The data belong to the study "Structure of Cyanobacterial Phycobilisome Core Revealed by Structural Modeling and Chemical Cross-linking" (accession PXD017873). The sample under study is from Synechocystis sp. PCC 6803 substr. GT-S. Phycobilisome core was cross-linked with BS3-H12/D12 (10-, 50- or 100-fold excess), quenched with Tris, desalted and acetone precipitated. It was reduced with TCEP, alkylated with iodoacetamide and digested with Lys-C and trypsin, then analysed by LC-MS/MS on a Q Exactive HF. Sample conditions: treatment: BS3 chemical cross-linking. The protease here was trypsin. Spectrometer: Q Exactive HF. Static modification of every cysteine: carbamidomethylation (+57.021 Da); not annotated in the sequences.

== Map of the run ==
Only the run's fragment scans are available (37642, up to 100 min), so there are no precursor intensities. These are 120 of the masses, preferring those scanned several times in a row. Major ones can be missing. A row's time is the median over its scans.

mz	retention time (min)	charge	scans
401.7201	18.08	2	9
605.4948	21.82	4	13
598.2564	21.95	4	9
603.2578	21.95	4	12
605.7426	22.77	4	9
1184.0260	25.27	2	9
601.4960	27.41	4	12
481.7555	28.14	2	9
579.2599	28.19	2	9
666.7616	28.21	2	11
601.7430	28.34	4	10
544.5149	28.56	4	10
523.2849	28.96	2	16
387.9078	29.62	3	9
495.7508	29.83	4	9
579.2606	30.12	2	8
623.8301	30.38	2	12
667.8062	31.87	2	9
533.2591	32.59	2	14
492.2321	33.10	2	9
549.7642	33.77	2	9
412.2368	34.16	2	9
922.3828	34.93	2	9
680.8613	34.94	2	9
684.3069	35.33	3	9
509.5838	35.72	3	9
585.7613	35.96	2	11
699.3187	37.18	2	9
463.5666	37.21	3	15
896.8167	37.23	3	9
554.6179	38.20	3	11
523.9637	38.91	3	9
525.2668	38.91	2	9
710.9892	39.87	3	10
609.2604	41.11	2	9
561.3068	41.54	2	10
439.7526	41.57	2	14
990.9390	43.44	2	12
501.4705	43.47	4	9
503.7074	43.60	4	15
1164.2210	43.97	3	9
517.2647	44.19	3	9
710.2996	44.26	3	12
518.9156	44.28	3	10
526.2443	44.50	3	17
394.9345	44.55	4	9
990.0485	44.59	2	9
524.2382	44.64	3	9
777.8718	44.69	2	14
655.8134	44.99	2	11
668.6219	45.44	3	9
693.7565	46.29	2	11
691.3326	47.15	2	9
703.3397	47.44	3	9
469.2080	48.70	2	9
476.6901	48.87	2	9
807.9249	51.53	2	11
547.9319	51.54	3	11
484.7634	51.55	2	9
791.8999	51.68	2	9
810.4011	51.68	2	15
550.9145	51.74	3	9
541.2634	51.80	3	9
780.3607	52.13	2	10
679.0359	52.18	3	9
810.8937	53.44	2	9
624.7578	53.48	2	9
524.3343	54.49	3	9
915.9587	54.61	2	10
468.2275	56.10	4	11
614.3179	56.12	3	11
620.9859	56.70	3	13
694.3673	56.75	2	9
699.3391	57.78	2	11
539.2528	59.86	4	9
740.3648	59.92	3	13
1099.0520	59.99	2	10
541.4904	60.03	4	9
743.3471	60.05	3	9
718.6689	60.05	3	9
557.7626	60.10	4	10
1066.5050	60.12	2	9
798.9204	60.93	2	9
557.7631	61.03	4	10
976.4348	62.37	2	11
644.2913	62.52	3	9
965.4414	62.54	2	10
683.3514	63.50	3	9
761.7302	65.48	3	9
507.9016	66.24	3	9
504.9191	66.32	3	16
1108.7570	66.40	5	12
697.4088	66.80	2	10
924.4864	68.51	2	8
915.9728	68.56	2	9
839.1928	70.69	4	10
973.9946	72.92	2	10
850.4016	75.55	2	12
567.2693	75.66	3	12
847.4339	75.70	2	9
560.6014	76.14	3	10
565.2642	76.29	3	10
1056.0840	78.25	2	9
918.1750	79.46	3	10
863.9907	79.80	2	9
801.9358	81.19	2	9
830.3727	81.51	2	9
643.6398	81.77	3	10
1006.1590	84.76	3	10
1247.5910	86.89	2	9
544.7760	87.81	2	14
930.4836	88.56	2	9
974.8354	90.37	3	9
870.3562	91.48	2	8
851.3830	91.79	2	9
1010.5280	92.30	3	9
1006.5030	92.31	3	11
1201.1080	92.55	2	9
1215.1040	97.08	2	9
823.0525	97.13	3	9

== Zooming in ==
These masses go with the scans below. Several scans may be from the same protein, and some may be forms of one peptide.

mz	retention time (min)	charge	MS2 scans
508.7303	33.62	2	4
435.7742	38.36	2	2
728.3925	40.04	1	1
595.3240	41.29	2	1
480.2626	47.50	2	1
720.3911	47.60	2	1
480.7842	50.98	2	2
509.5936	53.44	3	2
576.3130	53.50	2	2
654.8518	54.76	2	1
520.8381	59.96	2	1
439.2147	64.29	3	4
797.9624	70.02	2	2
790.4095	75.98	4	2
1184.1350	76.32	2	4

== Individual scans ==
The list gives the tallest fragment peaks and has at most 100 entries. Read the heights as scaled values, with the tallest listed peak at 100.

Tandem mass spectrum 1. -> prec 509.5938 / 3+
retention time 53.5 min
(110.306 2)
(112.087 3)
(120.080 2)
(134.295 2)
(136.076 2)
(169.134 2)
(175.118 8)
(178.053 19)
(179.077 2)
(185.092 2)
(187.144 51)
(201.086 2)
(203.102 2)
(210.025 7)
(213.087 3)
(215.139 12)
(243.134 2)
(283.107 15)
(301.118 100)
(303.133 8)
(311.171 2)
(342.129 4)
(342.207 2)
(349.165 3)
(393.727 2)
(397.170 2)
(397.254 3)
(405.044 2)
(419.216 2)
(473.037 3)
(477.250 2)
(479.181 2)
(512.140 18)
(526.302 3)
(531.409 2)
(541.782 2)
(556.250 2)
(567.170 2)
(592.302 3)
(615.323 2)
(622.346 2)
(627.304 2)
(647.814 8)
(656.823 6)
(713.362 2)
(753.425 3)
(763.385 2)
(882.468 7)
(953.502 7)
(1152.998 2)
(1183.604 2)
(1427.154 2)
Peptide: TLETEAENLEHLK (0.99)
Source protein: Uncharacterized protein sll1526 (sll1526, P74360)
Interpreted peaks: a2 187.14, b2 215.14, y3 397.25, y8^2 477.25, y4 526.30, y9^2 541.78, y10^2 592.30, y5-NH3 622.35, b6-H2O 627.30, y11-H2O^2 647.81, y11^2 656.82, y12^2 713.36, y6 753.43, y7 882.47, y8 953.50, y10 1183.60

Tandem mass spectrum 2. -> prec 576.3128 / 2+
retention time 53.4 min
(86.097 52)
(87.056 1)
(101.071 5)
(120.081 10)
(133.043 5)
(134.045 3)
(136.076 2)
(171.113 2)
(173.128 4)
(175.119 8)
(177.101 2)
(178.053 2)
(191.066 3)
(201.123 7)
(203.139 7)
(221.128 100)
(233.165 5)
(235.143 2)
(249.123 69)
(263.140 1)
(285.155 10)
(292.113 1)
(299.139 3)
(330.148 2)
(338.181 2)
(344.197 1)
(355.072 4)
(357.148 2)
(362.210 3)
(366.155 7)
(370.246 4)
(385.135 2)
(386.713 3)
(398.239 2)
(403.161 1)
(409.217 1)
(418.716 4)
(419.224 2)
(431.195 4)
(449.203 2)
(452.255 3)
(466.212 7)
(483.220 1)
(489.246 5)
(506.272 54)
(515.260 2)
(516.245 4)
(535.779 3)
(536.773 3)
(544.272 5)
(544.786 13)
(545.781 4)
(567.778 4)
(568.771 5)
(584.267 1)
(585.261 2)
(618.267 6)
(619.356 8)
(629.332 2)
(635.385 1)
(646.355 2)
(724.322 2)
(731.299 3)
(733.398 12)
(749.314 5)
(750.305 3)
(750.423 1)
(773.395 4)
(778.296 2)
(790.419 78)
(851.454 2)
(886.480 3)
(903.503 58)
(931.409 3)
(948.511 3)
Peptide: TFIGNLPAYR (0.99)
Source protein: Photosystem I reaction center subunit XI (psaL, P37277)
Interpreted peaks: imm L/I 86.10, imm N 87.06, imm F 120.08, imm Y 136.08, int IG 171.11, y1 175.12, a2 221.13, b2 249.12, int IGN 285.16, y2 338.18, b3-H2O 344.20, b3 362.21, int IGNL 398.24, y3 409.22, b4 419.22, y8^2 452.26, y4-NH3 489.25, y4 506.27, b5-H2O 515.26, b5-NH3 516.25, y5 619.36, b6-NH3 629.33, b6 646.36, y6 733.40, y7-NH3 773.40, y7 790.42, y8-NH3 886.48, y8 903.50

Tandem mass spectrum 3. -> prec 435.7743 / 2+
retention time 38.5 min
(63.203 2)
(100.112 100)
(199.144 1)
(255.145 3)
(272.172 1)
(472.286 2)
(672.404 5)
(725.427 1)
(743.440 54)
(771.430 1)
Peptide: ISVVSRIP (0.60)
Source protein: Malic enzyme (me, P72661), if the peptide is right
Interpreted peaks: y4 472.29

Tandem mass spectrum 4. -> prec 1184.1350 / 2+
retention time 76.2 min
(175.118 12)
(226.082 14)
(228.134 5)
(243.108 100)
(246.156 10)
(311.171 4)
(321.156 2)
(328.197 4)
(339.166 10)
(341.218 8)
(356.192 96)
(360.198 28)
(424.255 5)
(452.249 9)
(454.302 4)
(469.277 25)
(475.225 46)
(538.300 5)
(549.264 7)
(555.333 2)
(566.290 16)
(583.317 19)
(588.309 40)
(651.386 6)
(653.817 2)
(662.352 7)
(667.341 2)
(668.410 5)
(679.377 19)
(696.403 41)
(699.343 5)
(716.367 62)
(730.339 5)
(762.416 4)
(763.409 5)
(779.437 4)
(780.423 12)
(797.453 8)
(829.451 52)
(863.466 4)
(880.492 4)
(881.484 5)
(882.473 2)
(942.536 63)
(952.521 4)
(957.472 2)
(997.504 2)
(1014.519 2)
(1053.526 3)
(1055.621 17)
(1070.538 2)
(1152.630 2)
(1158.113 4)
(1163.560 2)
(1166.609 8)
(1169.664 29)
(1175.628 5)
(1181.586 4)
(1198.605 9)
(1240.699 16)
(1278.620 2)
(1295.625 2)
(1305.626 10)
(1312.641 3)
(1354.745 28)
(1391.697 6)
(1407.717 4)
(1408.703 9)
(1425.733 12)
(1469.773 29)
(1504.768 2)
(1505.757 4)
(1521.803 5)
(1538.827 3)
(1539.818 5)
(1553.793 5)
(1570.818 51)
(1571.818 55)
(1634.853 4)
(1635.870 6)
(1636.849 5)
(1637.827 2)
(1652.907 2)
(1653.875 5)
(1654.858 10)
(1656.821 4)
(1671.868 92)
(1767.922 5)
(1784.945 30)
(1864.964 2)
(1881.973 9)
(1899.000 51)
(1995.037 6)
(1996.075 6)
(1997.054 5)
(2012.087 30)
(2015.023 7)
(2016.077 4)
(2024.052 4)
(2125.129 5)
Peptide: NQILNLTTDNANILLQIDNAR (0.99)
Source protein: Keratin, type I cytoskeletal 10 (KRT10, P13645, Homo sapiens) (or a close relative), a common contaminant
Interpreted peaks: y1 175.12, b2-NH3 226.08, int LN 228.13, b2 243.11, y2 246.16, a3 328.20, b3-NH3 339.17, int ILN 341.22, b3 356.19, y3 360.20, b4-NH3 452.25, int ILNL 454.30, b4 469.28, y4 475.23, b5-NH3 566.29, b5 583.32, y5 588.31, a6 668.41, b6-NH3 679.38, b6 696.40, y6-NH3 699.34, y6 716.37, b7-H2O 779.44, b7-NH3 780.42, b7 797.45, y7 829.45, b8-H2O 880.49, y8 942.54, y9 1055.62, y10-NH3 1152.63, y10 1169.66, prec-NH3^2 1175.63, b11-NH3 1181.59, b11 1198.61, y11 1240.70, b12-NH3 1295.63, b12 1312.64, y12 1354.75, b13-H2O 1407.72, b13-NH3 1408.70, b13 1425.73, y13 1469.77, b14 1538.83, b14 iso1 1539.82, y14-NH3 1553.79, y14 1570.82, y14 iso1 1571.82, y15 1671.87, y16-NH3 1767.92, y16 1784.95, y17-NH3 1881.97, y17 1899.00, y18-NH3 1995.04, y18 2012.09

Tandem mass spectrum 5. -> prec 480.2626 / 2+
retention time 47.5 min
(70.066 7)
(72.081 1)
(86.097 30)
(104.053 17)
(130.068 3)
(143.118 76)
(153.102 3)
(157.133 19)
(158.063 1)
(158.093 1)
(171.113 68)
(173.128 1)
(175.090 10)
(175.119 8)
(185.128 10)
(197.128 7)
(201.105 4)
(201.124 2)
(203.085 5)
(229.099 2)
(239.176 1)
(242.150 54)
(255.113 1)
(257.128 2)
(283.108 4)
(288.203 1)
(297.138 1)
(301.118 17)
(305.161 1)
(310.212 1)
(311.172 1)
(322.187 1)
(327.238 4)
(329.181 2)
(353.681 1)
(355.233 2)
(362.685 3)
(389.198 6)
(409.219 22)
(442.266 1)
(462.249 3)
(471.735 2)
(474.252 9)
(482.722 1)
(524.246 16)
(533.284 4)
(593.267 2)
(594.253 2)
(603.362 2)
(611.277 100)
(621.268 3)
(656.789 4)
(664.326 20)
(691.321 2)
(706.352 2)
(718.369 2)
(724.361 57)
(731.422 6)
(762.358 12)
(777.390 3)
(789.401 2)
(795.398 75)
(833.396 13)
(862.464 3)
Peptide: PMQALMLR (0.55)
Source protein: Uncharacterized protein sll1526 (sll1526, P74360), if the peptide is right
Interpreted peaks: imm P 70.07, imm L/I 86.10, imm M 104.05, y1-NH3 158.09, y1 175.12, a2 201.11, b2 229.10, y2 288.20, b5-NH3 524.25, y5 603.36, y6 731.42, y7 862.46

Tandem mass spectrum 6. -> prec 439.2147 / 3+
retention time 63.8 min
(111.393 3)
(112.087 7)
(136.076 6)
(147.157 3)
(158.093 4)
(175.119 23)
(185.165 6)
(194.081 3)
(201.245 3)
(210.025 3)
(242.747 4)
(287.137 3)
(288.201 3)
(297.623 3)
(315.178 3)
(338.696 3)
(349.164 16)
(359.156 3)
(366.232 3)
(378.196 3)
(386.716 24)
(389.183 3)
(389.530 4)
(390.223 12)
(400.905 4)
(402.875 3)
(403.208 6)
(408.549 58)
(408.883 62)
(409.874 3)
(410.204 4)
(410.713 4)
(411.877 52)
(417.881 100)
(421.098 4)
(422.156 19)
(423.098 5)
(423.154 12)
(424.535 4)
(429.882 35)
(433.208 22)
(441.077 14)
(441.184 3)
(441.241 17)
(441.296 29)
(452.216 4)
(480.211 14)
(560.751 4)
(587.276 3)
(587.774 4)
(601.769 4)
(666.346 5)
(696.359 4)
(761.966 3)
Peptide: no confident match

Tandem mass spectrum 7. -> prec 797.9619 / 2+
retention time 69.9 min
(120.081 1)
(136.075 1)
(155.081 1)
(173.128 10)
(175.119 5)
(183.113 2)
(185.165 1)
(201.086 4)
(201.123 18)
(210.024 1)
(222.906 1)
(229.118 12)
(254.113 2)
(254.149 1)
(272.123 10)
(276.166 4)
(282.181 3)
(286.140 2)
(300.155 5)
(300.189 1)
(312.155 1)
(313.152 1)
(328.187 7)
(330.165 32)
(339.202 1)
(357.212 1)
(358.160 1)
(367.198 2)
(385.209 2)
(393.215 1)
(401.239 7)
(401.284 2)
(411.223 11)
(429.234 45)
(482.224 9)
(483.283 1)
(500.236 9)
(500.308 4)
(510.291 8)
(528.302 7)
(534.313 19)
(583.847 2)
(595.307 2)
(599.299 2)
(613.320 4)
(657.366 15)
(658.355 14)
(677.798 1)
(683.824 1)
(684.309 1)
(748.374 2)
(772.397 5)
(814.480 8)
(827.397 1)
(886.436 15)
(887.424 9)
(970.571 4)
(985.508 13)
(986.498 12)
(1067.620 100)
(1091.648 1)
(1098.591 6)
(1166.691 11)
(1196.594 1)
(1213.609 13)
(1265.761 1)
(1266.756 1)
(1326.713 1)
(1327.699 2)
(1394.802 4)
Peptide: TVEVVPGVGQLDLLR (0.99)
Source protein: Glutathione S-transferase (gst1, P74665)
Interpreted peaks: int PG 155.08, a2 173.13, y1 175.12, b2-H2O 183.11, b2 201.12, int VE 229.12, int VPG 254.15, b3-H2O 312.16, int VEV 328.19, b3 330.17, a4 401.24, y3 401.28, b4-H2O 411.22, b4 429.23, a5 500.31, b5-H2O 510.29, b5 528.30, y10^2 534.31, y11^2 583.85, y7 814.48, y9 970.57, y10 1067.62, y11 1166.69, y12 1265.76, y12 iso1 1266.76, y13 1394.80

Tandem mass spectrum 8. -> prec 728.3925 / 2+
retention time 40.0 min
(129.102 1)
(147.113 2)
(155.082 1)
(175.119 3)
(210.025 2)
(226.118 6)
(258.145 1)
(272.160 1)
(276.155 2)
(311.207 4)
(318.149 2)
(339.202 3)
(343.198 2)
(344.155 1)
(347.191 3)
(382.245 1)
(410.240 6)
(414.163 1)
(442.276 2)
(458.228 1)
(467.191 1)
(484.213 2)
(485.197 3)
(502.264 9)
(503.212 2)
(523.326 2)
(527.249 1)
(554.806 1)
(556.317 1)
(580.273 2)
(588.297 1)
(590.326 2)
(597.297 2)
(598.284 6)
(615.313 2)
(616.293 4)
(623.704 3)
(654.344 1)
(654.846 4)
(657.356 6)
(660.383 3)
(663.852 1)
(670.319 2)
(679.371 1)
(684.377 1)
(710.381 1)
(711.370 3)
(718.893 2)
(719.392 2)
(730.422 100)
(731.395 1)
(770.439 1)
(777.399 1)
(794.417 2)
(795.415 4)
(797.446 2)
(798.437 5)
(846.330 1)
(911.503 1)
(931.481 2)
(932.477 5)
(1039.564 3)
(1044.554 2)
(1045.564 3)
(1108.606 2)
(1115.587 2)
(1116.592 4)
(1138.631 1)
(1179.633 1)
Peptide: VAM[Oxidation]VGALNQNPGLR (0.90)
Source protein: Glutathione S-transferase (gst1, P74665)
Interpreted peaks: y1 175.12, b3 318.15, b5-CH4SO 410.24, y4 442.28, y5 556.32, y6 684.38, y8 911.50, y10 1039.56, y11 1138.63

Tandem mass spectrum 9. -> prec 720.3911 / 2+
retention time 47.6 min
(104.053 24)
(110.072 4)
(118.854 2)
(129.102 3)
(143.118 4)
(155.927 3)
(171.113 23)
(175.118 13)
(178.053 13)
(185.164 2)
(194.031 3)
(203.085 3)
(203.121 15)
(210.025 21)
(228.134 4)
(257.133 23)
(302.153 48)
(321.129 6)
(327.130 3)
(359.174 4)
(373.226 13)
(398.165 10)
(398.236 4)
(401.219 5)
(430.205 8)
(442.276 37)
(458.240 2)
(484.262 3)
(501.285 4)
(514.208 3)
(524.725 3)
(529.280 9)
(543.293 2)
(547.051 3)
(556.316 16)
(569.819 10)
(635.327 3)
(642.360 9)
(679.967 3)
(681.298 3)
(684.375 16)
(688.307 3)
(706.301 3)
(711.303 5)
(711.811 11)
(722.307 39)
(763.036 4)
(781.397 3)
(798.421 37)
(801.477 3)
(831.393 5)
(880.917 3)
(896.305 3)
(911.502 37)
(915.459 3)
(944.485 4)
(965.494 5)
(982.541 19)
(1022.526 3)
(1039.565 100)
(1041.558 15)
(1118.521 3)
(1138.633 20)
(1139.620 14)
Against scan 8, the neutral mass is about 16.00 Da lighter. Recurring here: that scan's y1, y4, y5, y6, y8, y10 and y11. Shifted by that mass: that scan's b3 to 302.15.
Peptide: VAMVGALNQNPGLR (0.99)
Source protein: Glutathione S-transferase (gst1, P74665)
Interpreted peaks: imm M 104.05, a2 143.12, b2 171.11, y1 175.12, int AM 203.09, int LN 228.13, b3 302.15, int AMVG 359.17, a4 373.23, b4 401.22, y4 442.28, b5 458.24, a6 501.29, b6 529.28, y5 556.32, y11^2 569.82, b7 642.36, y6 684.38, y7-NH3 781.40, y7 798.42, y8 911.50, y9 982.54, y10-NH3 1022.53, y10 1039.57, y11 1138.63

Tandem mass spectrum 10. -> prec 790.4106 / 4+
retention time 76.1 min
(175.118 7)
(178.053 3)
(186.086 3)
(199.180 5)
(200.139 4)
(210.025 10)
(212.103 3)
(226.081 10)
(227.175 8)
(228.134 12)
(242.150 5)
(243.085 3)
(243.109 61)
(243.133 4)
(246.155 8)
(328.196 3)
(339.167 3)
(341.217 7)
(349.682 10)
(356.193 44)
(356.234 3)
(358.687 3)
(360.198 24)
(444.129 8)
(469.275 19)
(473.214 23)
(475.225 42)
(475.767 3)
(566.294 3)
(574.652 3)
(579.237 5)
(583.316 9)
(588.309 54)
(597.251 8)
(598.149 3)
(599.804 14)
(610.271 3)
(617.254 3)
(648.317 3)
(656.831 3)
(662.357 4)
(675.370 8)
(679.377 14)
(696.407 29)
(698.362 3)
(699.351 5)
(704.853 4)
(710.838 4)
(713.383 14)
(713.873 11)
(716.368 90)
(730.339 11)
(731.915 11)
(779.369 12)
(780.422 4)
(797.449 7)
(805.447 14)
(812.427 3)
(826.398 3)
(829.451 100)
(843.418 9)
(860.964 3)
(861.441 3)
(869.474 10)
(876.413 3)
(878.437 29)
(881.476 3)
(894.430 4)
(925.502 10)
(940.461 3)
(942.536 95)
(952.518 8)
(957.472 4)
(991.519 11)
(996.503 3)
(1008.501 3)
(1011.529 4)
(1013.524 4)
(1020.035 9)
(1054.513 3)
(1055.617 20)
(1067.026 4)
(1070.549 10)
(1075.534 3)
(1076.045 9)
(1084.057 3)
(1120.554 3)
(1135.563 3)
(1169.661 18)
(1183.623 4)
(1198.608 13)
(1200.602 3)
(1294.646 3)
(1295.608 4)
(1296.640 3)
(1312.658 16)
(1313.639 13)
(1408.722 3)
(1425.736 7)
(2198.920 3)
Peptide: NQILNLTTDNANILLQIDN[Deamidated]ARLAADDFR at M+2 (0.55) or NQILNLTTDNANILLQ[Deamidated]IDNARLAADDFR at M+2 (0.20) or NQILNLTTDNANILLQIDNARLAADDFR at M+3 (0.10) or NQILNLTTDNAN[Deamidated]ILLQIDNARLAADDFR at M+2 (0.05)
Source protein: Keratin, type I cytoskeletal 10 (KRT10, P13645, Homo sapiens) (or a close relative), a common contaminant
Interpreted peaks, taking the likeliest candidate: y1 175.12, b2-NH3 226.08, b2 243.11, a3 328.20, b3-NH3 339.17, int ILN 341.22, b3 356.19, b4 469.28, b5-NH3 566.29, b5 583.32, b6-NH3 679.38, b6 696.41, b7-NH3 780.42, b7 797.45, b8-NH3 881.48, b9-NH3 996.50, b9 1013.52, b11 1198.61, b12-H2O 1294.65, b12-NH3 1295.61, b12 1312.66, b13-NH3 1408.72, b13 1425.74

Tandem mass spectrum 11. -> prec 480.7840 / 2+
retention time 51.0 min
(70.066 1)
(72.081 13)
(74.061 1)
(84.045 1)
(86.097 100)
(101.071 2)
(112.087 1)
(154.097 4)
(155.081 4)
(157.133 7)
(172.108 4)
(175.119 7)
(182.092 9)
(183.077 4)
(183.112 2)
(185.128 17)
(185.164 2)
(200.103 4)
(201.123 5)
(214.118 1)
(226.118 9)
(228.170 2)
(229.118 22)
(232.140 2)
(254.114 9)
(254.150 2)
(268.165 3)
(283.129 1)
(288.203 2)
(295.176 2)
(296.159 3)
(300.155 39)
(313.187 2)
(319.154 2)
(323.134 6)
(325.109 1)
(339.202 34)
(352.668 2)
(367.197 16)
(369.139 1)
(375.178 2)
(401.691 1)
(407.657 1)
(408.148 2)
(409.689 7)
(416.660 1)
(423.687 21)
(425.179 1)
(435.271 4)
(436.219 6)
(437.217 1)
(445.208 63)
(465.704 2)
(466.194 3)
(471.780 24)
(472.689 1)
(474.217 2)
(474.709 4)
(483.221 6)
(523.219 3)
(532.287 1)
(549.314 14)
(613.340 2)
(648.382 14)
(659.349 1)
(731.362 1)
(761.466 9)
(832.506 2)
Peptide: QAIVNFIR (0.99)
Source protein: Uncharacterized protein sll1526 (sll1526, P74360)
Interpreted peaks: imm V 72.08, imm Q-NH3 84.05, imm L/I 86.10, a1 101.07, imm R-NH3 112.09, a2 172.11, y1 175.12, b2-H2O 182.09, b2-NH3 183.08, b2 200.10, y2 288.20, b3-H2O 295.18, b3-NH3 296.16, b3 313.19, y3 435.27, prec-H2O^2 471.78, y4-NH3 532.29, y4 549.31, y5 648.38, y6 761.47, y7 832.51

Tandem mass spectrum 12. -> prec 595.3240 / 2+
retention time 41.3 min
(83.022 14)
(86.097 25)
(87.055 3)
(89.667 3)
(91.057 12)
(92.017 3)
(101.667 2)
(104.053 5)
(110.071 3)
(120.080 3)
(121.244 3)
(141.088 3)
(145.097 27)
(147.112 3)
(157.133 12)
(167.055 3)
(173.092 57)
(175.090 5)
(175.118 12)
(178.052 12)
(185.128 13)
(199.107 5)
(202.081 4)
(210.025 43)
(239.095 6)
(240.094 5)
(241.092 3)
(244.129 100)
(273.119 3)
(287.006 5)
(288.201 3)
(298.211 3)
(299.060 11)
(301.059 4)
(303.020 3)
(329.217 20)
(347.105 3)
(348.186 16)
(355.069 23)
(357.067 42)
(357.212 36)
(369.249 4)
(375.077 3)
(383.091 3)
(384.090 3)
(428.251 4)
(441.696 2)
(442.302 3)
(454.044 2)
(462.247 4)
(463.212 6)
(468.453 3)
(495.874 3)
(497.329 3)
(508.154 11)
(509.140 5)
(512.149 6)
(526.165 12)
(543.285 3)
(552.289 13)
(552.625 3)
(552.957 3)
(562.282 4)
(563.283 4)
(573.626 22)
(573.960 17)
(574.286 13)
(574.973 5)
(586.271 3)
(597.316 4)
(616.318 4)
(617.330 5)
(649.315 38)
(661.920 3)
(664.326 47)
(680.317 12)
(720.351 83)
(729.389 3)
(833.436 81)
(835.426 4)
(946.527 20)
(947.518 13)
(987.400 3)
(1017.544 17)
Peptide: TAAILASVDSGGK (0.99)
Source protein: Sll1350 protein (sll1350, P73524)
Interpreted peaks: imm L/I 86.10, a2 145.10, y1 147.11, int AI-CO 157.13, b2 173.09, int AI 185.13, int SGG 202.08, b3 244.13, int AIL 298.21, a4 329.22, y4 348.19, b4 357.21, int AAIL 369.25, y5 463.21, y6 562.28, y7 649.32, y8 720.35, y9 833.44, y10 946.53, y11 1017.54

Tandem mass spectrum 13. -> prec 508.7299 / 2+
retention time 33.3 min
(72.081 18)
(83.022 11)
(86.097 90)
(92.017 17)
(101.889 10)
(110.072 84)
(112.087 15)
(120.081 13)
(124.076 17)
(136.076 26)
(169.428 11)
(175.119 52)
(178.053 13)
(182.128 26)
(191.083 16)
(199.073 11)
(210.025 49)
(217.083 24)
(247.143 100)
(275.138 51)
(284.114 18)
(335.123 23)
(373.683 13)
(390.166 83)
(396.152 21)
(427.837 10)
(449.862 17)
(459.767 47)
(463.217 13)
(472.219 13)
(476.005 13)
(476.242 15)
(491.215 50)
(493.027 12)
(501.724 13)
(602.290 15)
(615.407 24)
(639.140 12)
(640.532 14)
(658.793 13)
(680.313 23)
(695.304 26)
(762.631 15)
Peptide: no peptide assigned

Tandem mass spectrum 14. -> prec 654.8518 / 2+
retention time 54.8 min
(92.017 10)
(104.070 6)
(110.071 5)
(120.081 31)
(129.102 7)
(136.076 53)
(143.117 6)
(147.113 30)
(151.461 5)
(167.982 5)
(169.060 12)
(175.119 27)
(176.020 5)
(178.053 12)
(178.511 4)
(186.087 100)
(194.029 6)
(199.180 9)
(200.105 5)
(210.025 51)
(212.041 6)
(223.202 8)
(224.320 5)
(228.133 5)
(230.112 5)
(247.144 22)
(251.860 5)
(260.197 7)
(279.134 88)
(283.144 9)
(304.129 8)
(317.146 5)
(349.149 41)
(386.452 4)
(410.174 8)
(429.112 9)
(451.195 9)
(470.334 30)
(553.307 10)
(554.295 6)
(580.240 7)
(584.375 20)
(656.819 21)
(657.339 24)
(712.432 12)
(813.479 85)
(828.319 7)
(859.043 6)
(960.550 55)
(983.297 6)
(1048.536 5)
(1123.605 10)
Peptide: ANYFTQNPILK (0.99)
Source protein: Uncharacterized protein sll1526 (sll1526, P74360)
Interpreted peaks: imm F 120.08, y1-H2O 129.10, imm Y 136.08, y1 147.11, b2-NH3 169.06, b2 186.09, int TQ 230.11, y2 260.20, b3 349.15, y4 470.33, y9-H2O^2 553.31, b5-NH3 580.24, y5 584.38, y6 712.43, y7 813.48, y8 960.55, y9 1123.61

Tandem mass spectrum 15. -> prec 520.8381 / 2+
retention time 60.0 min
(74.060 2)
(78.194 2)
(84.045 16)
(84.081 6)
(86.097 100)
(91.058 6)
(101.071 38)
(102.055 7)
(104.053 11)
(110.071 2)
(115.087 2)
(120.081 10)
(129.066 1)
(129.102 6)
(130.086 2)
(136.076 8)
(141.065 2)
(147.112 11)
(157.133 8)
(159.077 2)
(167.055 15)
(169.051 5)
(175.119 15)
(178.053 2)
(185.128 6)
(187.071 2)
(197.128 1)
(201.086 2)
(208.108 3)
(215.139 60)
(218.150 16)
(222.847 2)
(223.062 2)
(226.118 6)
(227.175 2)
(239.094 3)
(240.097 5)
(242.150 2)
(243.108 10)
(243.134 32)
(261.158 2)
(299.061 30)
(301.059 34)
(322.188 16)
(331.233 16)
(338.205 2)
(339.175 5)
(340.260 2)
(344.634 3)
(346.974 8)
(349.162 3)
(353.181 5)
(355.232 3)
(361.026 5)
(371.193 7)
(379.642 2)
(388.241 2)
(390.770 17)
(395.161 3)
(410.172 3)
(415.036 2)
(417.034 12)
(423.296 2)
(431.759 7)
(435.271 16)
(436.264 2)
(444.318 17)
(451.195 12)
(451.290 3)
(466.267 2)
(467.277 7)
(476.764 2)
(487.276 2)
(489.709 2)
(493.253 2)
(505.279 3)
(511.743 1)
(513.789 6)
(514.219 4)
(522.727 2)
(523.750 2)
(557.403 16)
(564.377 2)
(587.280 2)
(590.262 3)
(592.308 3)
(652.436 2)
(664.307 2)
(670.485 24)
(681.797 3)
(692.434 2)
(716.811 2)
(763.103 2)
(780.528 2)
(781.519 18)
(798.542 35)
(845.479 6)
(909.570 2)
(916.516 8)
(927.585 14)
Peptide: LEQLLLLAK (0.99)
Source protein: Uncharacterized protein sll1526 (sll1526, P74360)
Interpreted peaks: imm E-H2O 84.05, imm K-NH3 84.08, imm L/I 86.10, imm Q 101.07, imm E 102.06, y1-H2O 129.10, y1-NH3 130.09, y1 147.11, int LA-CO 157.13, int LA 185.13, a2 215.14, y2 218.15, int LL 227.18, int QL 242.15, b2 243.13, y3 331.23, int LLL 340.26, b3-H2O 353.18, int QLL 355.23, b3 371.19, y4 444.32, b4-H2O 466.27, y5 557.40, y6 670.49, b6-H2O 692.43, y7-NH3 781.52, y7 798.54, y8-H2O 909.57, y8 927.59

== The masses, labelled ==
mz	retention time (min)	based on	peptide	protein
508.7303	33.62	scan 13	not assigned	-
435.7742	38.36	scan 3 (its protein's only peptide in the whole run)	ISVVSRIP (uncertain)	Malic enzyme (P72661), if the peptide is right (rests on one peptide)
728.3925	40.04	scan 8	VAM[Oxidation]VGALNQNPGLR	gst1
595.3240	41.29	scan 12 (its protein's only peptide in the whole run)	TAAILASVDSGGK	Sll1350 protein (P73524) (rests on one peptide)
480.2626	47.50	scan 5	PMQALMLR (uncertain)	sll1526, if the peptide is right
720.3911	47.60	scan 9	VAMVGALNQNPGLR	gst1
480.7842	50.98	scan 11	QAIVNFIR	sll1526
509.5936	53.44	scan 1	TLETEAENLEHLK	sll1526
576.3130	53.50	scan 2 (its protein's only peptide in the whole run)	TFIGNLPAYR	psaL (rests on one peptide)
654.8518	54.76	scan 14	ANYFTQNPILK	sll1526
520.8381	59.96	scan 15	LEQLLLLAK	sll1526
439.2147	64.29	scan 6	not assigned	-
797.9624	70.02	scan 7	TVEVVPGVGQLDLLR	gst1
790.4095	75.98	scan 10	NQILNLTTDNANILLQIDN[Deamidated]ARLAADDFR at M+2 (uncertain)	KRT10 of Homo sapiens (or a close relative), a contaminant
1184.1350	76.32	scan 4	NQILNLTTDNANILLQIDNAR	KRT10 of Homo sapiens (or a close relative), a contaminant

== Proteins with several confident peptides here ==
- Scans 1, 11, 14 and 15: 4 peptides of Uncharacterized protein sll1526 (sll1526, P74360). These scans cover residues 130-137, 196-206, 439-447 and 474-486 of its 506 residues. Scan 5 may belong here too.
- Scans 4 and 10: 2 peptides of Keratin, type I cytoskeletal 10 (KRT10, P13645, Homo sapiens), a common contaminant. These scans cover residues 208-235 of its 584 residues.
- Scans 7, 8 and 9: 2 peptides of Glutathione S-transferase (gst1, P74665). These scans cover residues 29-43 and 107-120 of its 271 residues.